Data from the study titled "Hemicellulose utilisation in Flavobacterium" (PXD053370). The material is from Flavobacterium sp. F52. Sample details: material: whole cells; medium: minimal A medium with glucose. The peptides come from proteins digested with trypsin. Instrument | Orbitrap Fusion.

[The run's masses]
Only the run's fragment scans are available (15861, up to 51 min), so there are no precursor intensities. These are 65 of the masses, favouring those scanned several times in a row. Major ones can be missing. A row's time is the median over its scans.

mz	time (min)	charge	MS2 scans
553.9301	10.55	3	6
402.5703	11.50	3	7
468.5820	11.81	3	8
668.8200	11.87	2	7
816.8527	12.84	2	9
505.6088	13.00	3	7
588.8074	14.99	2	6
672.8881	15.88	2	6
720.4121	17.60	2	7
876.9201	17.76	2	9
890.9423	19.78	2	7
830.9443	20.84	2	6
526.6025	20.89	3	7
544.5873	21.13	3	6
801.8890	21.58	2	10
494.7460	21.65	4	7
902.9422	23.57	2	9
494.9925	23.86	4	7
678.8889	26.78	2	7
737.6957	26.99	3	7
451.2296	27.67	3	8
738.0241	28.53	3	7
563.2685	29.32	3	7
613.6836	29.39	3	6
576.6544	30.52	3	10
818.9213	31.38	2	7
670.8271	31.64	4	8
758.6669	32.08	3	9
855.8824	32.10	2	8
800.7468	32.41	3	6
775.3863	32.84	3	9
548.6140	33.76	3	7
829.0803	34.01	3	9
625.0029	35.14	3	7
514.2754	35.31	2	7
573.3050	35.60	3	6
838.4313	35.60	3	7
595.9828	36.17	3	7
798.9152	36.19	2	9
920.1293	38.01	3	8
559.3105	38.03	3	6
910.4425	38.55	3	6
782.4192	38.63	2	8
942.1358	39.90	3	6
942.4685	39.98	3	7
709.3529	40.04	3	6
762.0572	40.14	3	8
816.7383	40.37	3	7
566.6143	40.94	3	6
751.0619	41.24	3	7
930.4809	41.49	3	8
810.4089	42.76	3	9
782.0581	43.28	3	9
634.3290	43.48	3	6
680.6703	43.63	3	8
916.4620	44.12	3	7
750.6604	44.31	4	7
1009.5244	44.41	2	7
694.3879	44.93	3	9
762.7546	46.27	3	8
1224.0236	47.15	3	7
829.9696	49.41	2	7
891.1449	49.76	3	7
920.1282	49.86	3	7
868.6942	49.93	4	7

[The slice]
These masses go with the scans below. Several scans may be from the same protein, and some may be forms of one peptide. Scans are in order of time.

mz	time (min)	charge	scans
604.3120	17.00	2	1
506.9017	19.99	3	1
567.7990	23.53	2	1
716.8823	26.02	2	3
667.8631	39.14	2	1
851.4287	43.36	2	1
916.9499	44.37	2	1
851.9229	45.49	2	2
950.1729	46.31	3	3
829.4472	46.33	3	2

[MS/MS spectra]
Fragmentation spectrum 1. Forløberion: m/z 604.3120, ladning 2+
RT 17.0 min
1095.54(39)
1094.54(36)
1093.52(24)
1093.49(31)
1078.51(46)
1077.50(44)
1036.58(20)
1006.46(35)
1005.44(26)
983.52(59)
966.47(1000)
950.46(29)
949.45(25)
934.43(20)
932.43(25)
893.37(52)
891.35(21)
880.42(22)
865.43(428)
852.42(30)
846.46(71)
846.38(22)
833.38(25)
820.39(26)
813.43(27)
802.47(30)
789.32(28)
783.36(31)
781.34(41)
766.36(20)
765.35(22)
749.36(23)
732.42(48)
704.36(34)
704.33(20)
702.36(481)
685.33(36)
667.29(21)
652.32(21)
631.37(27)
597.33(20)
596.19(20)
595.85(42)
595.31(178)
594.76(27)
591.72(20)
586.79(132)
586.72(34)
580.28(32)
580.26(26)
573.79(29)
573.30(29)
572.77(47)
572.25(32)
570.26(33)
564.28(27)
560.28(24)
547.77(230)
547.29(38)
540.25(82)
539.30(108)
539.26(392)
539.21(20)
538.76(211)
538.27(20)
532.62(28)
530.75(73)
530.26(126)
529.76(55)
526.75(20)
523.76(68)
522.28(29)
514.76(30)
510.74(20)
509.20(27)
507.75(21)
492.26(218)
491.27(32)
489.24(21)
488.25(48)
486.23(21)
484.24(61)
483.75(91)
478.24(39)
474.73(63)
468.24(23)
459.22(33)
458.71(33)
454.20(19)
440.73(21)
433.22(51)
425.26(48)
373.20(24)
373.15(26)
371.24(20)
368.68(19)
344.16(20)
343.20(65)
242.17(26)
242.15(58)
Annotation:
y3 +HIR 425.26
y4 +N 539.30
y5 +Y 702.36
y6 +Y 865.43
y6++ 433.22
y7 +T 966.47
y7++ 483.75
y8 +Q 1094.54
y8++ 547.77
b2 +IQ 242.15
b3 +T 343.20
b6 +YYN 783.36
y4-NH3 522.28
y5-NH3 685.33
y7-NH3 949.45
y7-H2O++ 474.73
y8-NH3 1077.50
y8-H2O++ 538.76
y8-NH3++ 539.26
b4-H2O 488.25
b4-NH3 489.24
b6-H2O 765.35
p-H2O++ 595.31
y7-NH3 13C 950.46
y8-NH3 13C 1078.51
Peptide call: IQTYYNHIR [0.99]

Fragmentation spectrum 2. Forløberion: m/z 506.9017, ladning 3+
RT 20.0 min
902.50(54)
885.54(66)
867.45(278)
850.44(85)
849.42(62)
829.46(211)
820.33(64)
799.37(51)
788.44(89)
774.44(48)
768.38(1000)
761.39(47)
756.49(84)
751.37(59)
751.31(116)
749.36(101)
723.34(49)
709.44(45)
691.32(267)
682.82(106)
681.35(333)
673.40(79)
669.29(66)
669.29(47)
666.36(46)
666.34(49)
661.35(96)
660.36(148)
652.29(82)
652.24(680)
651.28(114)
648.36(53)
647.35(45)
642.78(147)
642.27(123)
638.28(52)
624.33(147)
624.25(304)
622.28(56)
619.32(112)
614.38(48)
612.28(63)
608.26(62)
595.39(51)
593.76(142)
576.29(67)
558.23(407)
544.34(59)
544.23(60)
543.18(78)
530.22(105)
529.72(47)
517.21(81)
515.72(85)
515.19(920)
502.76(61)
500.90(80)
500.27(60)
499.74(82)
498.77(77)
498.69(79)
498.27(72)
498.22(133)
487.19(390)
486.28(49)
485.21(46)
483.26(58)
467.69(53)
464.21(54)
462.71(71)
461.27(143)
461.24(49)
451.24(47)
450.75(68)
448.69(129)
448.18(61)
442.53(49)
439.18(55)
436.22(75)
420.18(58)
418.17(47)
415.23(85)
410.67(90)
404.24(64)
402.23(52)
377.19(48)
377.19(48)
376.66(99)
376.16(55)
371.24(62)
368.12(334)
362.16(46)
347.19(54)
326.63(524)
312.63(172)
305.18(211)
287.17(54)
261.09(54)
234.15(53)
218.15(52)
Annotation:
y2 +AK 218.15
y3 +S 305.18
y4 +V 404.24
y5 +G 461.27
y6 +Y 624.33
y7 +G 681.35
y8 +S 768.38
y9 +V 867.45
y10++ +H 502.76
y11++ +F 576.29
y13++ +DD 691.32
b3 +HDD 368.12
b4 +F 515.19
b5 +H 652.24
b5++ 326.63
b6 +V 751.31
b6++ 376.16
b8++ +SG 448.18
b9++ +Y 529.72
b10++ +G 558.23
b12++ +VS 651.28
y3-H2O 287.17
y13-NH3++ 682.82
b7-H2O 820.33
b7-H2O++ 410.67
b8-H2O++ 439.18
b12-H2O++ 642.27
a4 487.19
a5 624.25
p-H2O+++ 500.90
Peptide call: HDDFHVSGYGVSAK [0.99]

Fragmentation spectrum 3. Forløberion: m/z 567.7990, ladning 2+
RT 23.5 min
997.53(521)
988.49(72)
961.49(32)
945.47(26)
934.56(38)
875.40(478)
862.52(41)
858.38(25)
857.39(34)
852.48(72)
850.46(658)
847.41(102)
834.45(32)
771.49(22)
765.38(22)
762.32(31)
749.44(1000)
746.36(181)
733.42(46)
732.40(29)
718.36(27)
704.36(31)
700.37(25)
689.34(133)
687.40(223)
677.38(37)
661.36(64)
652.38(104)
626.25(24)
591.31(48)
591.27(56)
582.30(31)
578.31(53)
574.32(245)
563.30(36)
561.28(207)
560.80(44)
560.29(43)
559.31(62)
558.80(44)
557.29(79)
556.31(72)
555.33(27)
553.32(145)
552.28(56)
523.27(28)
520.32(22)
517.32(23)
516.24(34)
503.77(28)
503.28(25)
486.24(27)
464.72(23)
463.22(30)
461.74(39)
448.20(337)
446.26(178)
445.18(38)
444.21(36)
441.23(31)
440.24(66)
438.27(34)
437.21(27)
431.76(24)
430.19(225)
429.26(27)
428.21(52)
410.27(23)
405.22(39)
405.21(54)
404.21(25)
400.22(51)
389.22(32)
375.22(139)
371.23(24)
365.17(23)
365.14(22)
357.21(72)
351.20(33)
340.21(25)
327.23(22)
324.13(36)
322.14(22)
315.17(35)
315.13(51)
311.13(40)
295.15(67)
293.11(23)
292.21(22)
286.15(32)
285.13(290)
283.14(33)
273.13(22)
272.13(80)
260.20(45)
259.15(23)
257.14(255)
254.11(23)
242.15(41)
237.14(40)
Annotation:
y2 +LK 260.20
y4 +GE 446.26
y5 +Q 574.32
y6 +I 687.40
y7 +Y 850.46
y8 +F 997.53
b2 +HF 285.13
b3 +Y 448.20
b4 +I 561.28
b5 +Q 689.34
b6 +G 746.36
b7 +E 875.40
b8 +L 988.49
y3-H2O 371.23
y5-H2O 556.31
y5-NH3 557.29
b3-H2O 430.19
b6-NH3++ 365.17
b7-H2O 857.39
b7-NH3 858.38
b8-NH3++ 486.24
a2 257.14
a6 718.36
a7 847.41
p-H2O++ 558.80
int(QGE) 315.13
int(YIQ) 405.21
int(IQGE) 428.21
Peptide call: HFYIQGELK [0.99]

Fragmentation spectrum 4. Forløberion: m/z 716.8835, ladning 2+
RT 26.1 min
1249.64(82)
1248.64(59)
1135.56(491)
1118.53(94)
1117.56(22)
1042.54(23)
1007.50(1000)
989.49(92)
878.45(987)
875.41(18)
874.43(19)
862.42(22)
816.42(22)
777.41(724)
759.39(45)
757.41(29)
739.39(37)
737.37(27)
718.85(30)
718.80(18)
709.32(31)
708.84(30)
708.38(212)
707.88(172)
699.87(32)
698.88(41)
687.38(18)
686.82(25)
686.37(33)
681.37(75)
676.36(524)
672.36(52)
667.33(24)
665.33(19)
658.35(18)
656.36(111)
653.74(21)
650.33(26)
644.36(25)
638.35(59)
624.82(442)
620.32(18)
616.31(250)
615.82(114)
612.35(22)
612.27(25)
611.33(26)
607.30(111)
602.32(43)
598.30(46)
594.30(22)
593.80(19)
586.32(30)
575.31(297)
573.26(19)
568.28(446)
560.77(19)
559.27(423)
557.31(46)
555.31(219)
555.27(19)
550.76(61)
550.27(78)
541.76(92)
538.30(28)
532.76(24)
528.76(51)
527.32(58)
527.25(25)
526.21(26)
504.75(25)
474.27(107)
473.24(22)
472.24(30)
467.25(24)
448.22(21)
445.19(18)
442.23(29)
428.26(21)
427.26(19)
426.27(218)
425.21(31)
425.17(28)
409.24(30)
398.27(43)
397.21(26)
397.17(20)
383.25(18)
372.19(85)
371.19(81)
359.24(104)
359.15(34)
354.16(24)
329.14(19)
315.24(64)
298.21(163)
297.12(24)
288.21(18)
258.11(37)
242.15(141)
Annotation:
y3 +AIR 359.24
y4 +D 474.27
y5 +T 575.31
y6 +T 676.36
y7 +T 777.41
y8 +T 878.45
y9 +E 1007.50
y10 +Q 1135.56
y10++ 568.28
y11 +L 1248.64
y11++ 624.82
y12++ +L 681.37
b3 +ALL 298.21
b4 +Q 426.27
b5 +E 555.31
b6 +T 656.36
b7 +T 757.41
y5-H2O 557.31
y6-H2O 658.35
y7-H2O 759.39
y9-H2O 989.49
y10-NH3 1118.53
y10-H2O++ 559.27
y11-H2O++ 615.82
y11-NH3++ 616.31
y12-H2O++ 672.36
b4-NH3 409.24
b6-H2O 638.35
b7-H2O 739.39
a4 398.27
a5 527.32
p-H2O++ 707.88
p-NH3++ 708.38
int(LQ) 242.15
int(QET) 359.15
int(LQE) 371.19
int(LQET) 472.24
y11 13C 1249.64
Peptide call: ALLQETTTTDAIR [0.99]

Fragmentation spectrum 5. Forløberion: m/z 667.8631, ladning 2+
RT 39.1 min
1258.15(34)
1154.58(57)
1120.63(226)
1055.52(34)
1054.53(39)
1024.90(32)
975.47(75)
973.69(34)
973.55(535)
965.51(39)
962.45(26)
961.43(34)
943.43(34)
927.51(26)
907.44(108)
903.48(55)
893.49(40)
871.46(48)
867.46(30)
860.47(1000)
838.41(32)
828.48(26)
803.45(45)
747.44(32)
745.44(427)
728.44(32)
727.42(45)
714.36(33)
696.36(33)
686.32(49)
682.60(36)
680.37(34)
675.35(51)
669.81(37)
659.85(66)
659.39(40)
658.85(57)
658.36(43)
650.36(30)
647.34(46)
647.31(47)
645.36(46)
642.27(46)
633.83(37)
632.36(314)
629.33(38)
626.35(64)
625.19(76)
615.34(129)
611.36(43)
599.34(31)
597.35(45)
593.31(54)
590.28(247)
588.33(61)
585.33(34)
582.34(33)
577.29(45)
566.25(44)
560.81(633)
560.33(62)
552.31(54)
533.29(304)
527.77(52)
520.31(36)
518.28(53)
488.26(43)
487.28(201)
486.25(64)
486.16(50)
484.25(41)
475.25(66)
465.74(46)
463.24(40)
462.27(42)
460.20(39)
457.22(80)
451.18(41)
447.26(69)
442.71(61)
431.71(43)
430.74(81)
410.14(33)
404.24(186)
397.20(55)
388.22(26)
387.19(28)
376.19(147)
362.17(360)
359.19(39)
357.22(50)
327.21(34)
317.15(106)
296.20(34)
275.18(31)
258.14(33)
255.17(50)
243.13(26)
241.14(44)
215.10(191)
Annotation:
y3 +KEK 404.24
y4 +E 533.29
y5 +V 632.36
y6 +L 745.44
y7 +D 860.47
y7++ 430.74
y8 +L 973.55
y8++ 487.28
y9 +F 1120.63
y9++ 560.81
b2 +DV 215.10
b3 +F 362.17
b4 +L 475.25
b5 +D 590.28
y2-H2O 258.14
y5-NH3 615.34
y9-NH3++ 552.31
a4 447.26
p-H2O++ 658.85
int(FLD) 376.19
int(DLVE) 457.22
int(VEKE) 486.25
Peptide call: DVFLDLVEKEK [0.99]

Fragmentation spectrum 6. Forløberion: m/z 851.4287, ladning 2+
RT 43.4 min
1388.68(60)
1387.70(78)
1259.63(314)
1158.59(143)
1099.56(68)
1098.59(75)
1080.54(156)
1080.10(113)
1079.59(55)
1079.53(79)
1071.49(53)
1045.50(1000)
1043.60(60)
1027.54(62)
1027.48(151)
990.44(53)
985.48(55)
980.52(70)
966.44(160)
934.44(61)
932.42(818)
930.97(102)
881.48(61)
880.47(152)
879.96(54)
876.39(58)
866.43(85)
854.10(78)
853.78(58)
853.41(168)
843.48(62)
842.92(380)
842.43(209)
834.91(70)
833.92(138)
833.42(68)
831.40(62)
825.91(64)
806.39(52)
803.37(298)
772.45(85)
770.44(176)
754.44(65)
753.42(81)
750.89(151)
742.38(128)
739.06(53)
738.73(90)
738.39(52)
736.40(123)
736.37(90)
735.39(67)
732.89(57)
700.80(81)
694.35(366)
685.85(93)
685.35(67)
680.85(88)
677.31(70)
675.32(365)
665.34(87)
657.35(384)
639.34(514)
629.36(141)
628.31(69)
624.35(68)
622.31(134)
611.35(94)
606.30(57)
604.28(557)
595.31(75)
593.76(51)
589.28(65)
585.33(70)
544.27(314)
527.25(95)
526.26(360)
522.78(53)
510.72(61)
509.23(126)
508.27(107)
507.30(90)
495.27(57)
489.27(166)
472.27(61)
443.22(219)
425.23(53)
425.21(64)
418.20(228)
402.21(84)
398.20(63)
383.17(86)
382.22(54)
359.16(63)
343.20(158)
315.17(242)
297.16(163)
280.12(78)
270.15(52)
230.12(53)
Annotation:
y3 +ENR 418.20
y4 +W 604.28
y5 +A 675.32
y6 +Q 803.37
y7 +E 932.42
y8 +I 1045.50
y9 +I 1158.59
y10 +T 1259.63
y11 +Q 1387.70
y11++ 694.35
y12++ +L 750.89
b3 +NSL 315.17
b4 +Q 443.22
b5 +T 544.27
b6 +I 657.35
b7 +I 770.44
b9 +EQ 1027.54
b10 +A 1098.59
y8-H2O 1027.48
y11-H2O++ 685.35
y11-NH3++ 685.85
y12-NH3++ 742.38
b3-H2O 297.16
b4-H2O 425.21
b5-H2O 526.26
b5-NH3 527.25
b6-H2O 639.34
b7-NH3 753.42
a6 629.36
p-H2O++ 842.43
p-NH3++ 842.92
Peptide call: NSLQTIIEQAWENR [0.99]

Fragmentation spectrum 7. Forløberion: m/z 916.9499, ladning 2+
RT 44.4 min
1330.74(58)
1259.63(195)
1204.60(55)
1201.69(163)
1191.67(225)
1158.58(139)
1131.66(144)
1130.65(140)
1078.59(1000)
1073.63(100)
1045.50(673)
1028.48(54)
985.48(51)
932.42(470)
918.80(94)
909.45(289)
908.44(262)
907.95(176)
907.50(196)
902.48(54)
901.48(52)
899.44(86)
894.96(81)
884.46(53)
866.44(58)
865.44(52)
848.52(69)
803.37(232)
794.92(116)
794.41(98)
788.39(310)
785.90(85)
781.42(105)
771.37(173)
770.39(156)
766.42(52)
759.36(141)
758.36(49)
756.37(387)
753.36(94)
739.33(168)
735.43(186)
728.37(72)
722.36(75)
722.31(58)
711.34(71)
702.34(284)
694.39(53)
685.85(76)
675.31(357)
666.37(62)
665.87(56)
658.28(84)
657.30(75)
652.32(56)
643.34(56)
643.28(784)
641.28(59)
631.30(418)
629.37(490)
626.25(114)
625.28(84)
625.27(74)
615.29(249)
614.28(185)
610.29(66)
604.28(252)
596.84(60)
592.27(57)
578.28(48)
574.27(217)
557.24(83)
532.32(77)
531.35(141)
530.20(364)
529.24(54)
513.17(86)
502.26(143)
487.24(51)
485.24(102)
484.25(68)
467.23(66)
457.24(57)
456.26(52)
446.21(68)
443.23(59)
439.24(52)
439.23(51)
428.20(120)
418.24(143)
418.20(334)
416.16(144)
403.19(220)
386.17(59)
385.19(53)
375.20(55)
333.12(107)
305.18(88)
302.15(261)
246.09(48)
Against scan 6, this peptide measures about 131.04 Da heavier. Recurring here: scan 6's y3, y4, y6, y7, y8 and y10. Shifted by that mass: that scan's b3 to 446.21 (b4 here), b4 to 574.27 (b5 here), b5 to 675.31 (b6 here), b6 to 788.39 (b7 here), b7 to 901.48 (b8 here).
Annotation:
y3 +ENR 418.20
y4 +W 604.28
y6 +QA 803.37
y7 +E 932.42
y8 +I 1045.50
y10 +TI 1259.63
y13++ +SLQ 794.41
b2 +MN 246.09
b3 +S 333.12
b4 +L 446.21
b5 +Q 574.27
b6 +T 675.31
b7 +I 788.39
b8 +I 901.48
b10 +EQ 1158.58
y8-NH3 1028.48
y11-NH3++ 685.85
y13-NH3++ 785.90
b4-H2O 428.20
b5-NH3 557.24
b6-H2O 657.30
b6-NH3 658.28
b7-H2O 770.39
b7-NH3 771.37
b8-NH3 884.46
p-H2O++ 907.95
p-NH3++ 908.44
y13++ 13C 794.92
b8 13C 902.48
Peptide call: MNSLQTIIEQAWENR [0.99]
Looks chimeric with: DNWNILPSLSYIGVSR (2+), giving b3 416.16, y4 418.24, b4 530.20, b5 643.28, y6 694.39, b6 756.37, y7 781.42, y10 1078.59, y11 1191.67

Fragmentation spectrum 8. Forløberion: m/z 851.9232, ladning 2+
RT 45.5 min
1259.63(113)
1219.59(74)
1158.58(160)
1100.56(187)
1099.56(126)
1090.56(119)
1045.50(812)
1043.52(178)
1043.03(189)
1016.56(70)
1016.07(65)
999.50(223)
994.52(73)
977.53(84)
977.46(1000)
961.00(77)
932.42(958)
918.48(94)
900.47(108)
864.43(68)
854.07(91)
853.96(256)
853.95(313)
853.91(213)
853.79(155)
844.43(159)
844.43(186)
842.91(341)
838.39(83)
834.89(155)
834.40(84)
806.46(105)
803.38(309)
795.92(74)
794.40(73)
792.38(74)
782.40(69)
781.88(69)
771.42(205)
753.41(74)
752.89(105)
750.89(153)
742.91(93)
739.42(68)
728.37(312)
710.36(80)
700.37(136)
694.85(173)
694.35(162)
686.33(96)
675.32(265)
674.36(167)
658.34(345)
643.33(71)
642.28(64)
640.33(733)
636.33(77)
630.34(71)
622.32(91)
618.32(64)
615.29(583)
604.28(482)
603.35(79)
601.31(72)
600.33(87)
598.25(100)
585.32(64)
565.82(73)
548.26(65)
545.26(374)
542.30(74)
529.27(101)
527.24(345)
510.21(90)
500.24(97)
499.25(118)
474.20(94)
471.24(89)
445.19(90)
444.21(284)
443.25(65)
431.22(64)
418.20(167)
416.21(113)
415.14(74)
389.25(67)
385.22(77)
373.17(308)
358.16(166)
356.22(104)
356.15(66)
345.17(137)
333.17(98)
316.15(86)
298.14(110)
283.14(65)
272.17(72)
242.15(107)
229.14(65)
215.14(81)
Relative to scan 6, the neutral mass is about 0.99 Da heavier. Recurring here: that scan's y5, y6, y7, y8, y9, y10, y11++ and y12++. Moved by the same mass: that scan's b3 to 316.15, b4 to 444.21, b5 to 545.26, b6 to 658.34, b7 to 771.42.
Annotation:
y3 +ENR 418.20
y4 +W 604.28
y5 +A 675.32
y6 +Q 803.38
y7 +E 932.42
y8 +I 1045.50
y9 +I 1158.58
y10 +T 1259.63
y11++ +Q 694.35
y12++ +L 750.89
y13++ +S 794.40
b3 +N(deam)SL 316.15
b4 +Q 444.21
b5 +T 545.26
b6 +I 658.34
b7 +I 771.42
b8 +E 900.47
b10 +QA 1099.56
b3-H2O 298.14
b5-H2O 527.24
b6-H2O 640.33
b7-H2O 753.41
a4 416.21
p-H2O++ 842.91
int(TI) 215.14
int(LQ) 242.15
int(IIE) 356.22
y11++ 13C 694.85
Peptide call: N(deam)SLQTIIEQAWENR [0.99]

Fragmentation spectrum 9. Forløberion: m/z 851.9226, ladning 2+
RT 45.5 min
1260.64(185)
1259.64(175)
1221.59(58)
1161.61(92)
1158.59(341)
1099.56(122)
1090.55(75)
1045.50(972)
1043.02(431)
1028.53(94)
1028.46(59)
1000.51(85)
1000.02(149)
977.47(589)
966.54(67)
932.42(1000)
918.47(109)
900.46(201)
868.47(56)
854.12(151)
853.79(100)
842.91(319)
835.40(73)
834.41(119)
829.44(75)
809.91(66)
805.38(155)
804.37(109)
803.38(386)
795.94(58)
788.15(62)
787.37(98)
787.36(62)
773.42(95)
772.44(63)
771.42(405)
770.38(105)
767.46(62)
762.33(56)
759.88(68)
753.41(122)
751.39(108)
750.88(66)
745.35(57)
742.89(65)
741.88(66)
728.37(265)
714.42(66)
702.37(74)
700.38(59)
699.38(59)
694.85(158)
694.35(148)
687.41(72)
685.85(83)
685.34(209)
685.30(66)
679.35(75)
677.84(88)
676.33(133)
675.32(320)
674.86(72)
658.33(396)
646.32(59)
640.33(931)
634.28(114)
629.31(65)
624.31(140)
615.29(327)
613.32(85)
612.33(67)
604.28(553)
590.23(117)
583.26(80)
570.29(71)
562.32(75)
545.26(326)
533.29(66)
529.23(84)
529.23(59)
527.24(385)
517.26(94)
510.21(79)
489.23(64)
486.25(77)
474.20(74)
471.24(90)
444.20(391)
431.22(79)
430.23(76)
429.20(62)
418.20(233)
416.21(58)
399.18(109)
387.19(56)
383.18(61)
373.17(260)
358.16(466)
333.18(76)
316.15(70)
Same precursor as scan 8 and at about the same time. The peaks in common include that scan's y5, y6, y7, y8, y9, y10, y11++ and y12++.
Annotation:
y3 +ENR 418.20
y4 +W 604.28
y5 +A 675.32
y6 +Q 803.38
y7 +E 932.42
y8 +I 1045.50
y9 +I 1158.59
y10 +T 1259.64
y11++ +Q 694.35
y12++ +L 750.88
b3 +N(deam)SL 316.15
b4 +Q 444.20
b5 +T 545.26
b6 +I 658.33
b7 +I 771.42
b8 +E 900.46
b9 +Q 1028.53
b10 +A 1099.56
y11-H2O++ 685.34
y12-H2O++ 741.88
b5-H2O 527.24
b6-H2O 640.33
b7-H2O 753.41
p-H2O++ 842.91
int(SLQT) 430.23
y11++ 13C 694.85
y12++ 13C 751.39
y10 13C 1260.64
Peptide call: N(deam)SLQTIIEQAWENR [0.99]

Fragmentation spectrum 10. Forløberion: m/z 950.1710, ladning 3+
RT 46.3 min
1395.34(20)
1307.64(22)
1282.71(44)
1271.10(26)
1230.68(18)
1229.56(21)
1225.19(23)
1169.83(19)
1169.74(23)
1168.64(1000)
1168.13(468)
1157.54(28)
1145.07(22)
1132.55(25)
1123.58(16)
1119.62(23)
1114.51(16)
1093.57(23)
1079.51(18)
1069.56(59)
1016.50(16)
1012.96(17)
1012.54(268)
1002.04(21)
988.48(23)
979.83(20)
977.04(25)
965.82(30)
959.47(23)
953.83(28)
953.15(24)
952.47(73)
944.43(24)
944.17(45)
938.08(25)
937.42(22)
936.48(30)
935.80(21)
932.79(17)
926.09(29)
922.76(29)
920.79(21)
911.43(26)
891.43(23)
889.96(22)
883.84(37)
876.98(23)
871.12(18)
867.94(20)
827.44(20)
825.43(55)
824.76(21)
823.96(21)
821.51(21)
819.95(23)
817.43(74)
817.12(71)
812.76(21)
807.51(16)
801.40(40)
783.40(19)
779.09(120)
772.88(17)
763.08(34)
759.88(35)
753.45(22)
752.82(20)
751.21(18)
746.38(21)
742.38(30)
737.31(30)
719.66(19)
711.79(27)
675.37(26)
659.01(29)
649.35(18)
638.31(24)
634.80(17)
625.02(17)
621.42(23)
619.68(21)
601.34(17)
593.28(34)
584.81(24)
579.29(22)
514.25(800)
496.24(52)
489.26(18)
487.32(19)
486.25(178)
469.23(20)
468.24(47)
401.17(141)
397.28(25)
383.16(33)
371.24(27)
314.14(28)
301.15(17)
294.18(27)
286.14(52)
Annotation:
y13++ 801.40
y17++ 1012.54
y20++ +PTI 1168.13
b3 +GID 286.14
b4 +D 401.17
b5 +L 514.25
b8 +PTI 825.43
b4-H2O 383.16
b5-H2O 496.24
a5 486.25
p-H2O+++ 944.17
y20++ 13C 1168.64
Peptide call: GIDDLPTIPVILSEWSDLKPENIQR [0.90]

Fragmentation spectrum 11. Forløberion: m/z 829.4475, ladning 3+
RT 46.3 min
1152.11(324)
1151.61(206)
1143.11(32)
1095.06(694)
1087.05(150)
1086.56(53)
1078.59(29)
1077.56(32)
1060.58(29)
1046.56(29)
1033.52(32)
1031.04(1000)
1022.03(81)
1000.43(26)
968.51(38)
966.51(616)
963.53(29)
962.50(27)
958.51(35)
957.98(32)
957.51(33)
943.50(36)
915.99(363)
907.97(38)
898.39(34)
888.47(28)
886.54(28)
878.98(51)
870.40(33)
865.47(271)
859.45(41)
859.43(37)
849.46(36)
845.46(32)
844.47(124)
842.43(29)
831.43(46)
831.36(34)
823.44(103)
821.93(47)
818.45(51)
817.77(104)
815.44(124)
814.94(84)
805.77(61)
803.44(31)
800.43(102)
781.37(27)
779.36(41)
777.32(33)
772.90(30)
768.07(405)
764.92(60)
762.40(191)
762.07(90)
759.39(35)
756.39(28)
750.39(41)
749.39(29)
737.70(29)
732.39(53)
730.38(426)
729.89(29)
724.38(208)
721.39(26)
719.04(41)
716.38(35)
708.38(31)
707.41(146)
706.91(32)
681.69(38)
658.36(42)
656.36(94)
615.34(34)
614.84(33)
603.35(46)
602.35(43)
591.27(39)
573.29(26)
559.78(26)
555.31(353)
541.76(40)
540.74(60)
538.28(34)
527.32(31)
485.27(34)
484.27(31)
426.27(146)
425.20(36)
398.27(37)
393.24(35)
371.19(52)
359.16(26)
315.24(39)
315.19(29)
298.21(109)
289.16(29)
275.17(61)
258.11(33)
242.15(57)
Relative to scan 4, the neutral mass is about 1053.57 Da heavier. The peaks in common include that scan's b3, b4, b5 and b6. Shifted by that mass, divided by the ion's charge: that scan's y10++ to 1095.06 (y20++ here), y11++ to 1151.61 (y21++ here).
Annotation:
y3 +AGK 275.17
y6 +LVD 602.35
y8 +IE 844.47
y11++ +REV 614.84
y13++ +AI 706.91
y15++ +TD 814.94
y16++ +T 865.47
y17++ +T 915.99
y18++ +T 966.51
y19++ +E 1031.04
y20++ +Q 1095.06
y20+++ 730.38
y21++ +L 1151.61
y21+++ 768.07
y22+++ +L 805.77
b3 +ALL 298.21
b4 +Q 426.27
b5 +E 555.31
b6 +T 656.36
b15++ 821.93
y18-H2O++ 957.51
y19-H2O++ 1022.03
y20-NH3++ 1086.56
y21-NH3++ 1143.11
b5-NH3 538.28
a4 398.27
p-H2O+++ 823.44
int(LQ) 242.15
int(QE) 258.11
int(QET) 359.16
int(LQE) 371.19
int(LLQE) 484.27
y11++ 13C 615.34
y15++ 13C 815.44
y21++ 13C 1152.11
Peptide call: ALLQETTTTDAIREVIELVDAGK [0.99]

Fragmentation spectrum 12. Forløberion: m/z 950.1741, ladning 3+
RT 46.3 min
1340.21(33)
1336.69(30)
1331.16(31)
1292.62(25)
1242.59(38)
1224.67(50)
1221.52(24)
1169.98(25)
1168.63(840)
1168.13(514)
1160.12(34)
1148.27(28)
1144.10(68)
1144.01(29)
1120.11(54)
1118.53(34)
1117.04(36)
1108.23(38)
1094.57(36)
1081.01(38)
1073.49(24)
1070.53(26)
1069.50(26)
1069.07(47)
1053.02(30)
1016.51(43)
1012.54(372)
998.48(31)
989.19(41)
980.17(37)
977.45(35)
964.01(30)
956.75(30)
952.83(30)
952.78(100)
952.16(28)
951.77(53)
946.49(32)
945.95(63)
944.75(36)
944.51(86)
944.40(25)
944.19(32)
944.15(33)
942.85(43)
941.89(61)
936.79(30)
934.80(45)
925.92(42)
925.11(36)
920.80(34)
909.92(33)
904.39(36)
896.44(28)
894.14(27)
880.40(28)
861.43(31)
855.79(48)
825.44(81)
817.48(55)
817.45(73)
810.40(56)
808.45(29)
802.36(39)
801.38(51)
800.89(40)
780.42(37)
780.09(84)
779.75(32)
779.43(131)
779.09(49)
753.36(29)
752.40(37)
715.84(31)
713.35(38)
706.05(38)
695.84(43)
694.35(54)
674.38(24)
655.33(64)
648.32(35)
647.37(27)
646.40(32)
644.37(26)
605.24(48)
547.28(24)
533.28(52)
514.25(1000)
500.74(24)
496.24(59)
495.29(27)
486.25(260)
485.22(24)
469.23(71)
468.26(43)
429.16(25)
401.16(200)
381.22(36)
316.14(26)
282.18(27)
The same precursor as scan 10 and at about the same time. Recurring here: scan 10's b4, b5, b8, y17++ and y20++.
Annotation:
y16++ 964.01
y17++ +P 1012.54
y18++ +I 1069.07
y20++ +PT 1168.13
y21++ +L 1224.67
b4 401.16
b5 +L 514.25
b8 +PTI 825.44
b5-H2O 496.24
a5 486.25
p-H2O+++ 944.15
p-NH3+++ 944.51
int(KPEN) 469.23
y20++ 13C 1168.63
Peptide call: GIDDLPTIPVILSEWSDLKPENIQR [0.90]

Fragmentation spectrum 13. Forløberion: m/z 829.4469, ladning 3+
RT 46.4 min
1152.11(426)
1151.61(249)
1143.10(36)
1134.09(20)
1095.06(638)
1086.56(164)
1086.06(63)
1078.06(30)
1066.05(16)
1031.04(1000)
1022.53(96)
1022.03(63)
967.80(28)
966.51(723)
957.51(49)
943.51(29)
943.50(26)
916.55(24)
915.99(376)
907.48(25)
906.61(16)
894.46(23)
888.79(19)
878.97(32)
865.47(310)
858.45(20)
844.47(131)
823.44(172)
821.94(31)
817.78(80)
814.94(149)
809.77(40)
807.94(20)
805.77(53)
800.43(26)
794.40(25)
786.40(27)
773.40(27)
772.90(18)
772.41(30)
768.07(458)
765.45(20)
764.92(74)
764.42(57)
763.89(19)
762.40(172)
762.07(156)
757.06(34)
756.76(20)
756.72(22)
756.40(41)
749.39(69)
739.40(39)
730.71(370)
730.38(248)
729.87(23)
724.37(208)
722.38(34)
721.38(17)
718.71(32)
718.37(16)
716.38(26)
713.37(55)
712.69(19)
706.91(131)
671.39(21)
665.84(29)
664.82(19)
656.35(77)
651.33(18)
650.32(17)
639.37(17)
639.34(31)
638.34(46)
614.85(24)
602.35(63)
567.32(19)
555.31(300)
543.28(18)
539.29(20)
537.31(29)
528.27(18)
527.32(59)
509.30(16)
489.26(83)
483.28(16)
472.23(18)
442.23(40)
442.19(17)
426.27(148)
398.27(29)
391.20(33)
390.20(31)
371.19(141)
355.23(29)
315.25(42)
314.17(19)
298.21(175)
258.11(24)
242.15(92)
The same precursor as scan 11 and at about the same time. Shared peaks include scan 11's y17++, y18++, y19++, y20++, y20+++, y21++, y21+++ and y22+++.
Annotation:
y4 390.20
y5 +V 489.26
y6 +L 602.35
y8 +IE 844.47
y11++ +REV 614.85
y12++ +I 671.39
y13++ +A 706.91
y14++ +D 764.42
y15++ +T 814.94
y16++ +T 865.47
y17++ +T 915.99
y18++ +T 966.51
y19++ +E 1031.04
y20++ +Q 1095.06
y20+++ 730.38
y21++ +L 1151.61
y21+++ 768.07
y22+++ +L 805.77
b3 +ALL 298.21
b4 +Q 426.27
b5 +E 555.31
b6 +T 656.35
b8 +TT 858.45
b14++ 772.41
b15++ +V 821.94
y5-NH3 472.23
y17-NH3++ 907.48
y18-H2O++ 957.51
y19-H2O++ 1022.03
y19-NH3++ 1022.53
y20-H2O++ 1086.06
y20-NH3++ 1086.56
y21-NH3++ 1143.10
b5-H2O 537.31
b6-H2O 638.34
b6-NH3 639.34
b7-H2O 739.40
b14-NH3++ 763.89
a5 527.32
p-H2O+++ 823.44
int(LQ) 242.15
int(QE) 258.11
int(LLQ) 355.23
int(LQE) 371.19
y20+++ 13C 730.71
y14++ 13C 764.92
y21++ 13C 1152.11
Peptide call: ALLQETTTTDAIREVIELVDAGK [0.99]

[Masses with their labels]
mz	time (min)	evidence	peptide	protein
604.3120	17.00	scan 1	IQTYYNHIR	Uncharacterized protein (A0A444VXD0)
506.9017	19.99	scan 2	HDDFHVSGYGVSAK	Putative outermembrane protein (A0A444VSC7)
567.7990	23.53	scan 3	HFYIQGELK	a variant or close relative of Putative outermembrane protein (A0A444VSC7)
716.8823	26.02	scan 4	ALLQETTTTDAIR	dapD
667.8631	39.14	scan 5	DVFLDLVEKEK	-
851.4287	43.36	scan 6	NSLQTIIEQAWENR	dapD
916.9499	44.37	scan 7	MNSLQTIIEQAWENR	dapD
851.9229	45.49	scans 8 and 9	N(deam)SLQTIIEQAWENR	dapD
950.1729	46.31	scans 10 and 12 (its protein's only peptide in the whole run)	GIDDLPTIPVILSEWSDLKPENIQR	Copper-resistance protein, CopA family (A0ABY0M0C3) (rests on one peptide)
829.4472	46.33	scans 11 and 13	ALLQETTTTDAIREVIELVDAGK	dapD

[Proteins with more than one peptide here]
- Scans 2 and 3: 2 peptides of Putative outermembrane protein (NU08_4469, A0A444VSC7, Flavobacterium anhuiense) or of its close relatives.
- Scans 4, 6, 7, 8, 9, 11 and 13: 4 peptides of 2,3,4,5-tetrahydropyridine-2,6-dicarboxylate N-succinyltransferase (dapD, A0AAC9D0A7, Flavobacterium anhuiense). These scans cover residues 1-38 of its 271 residues.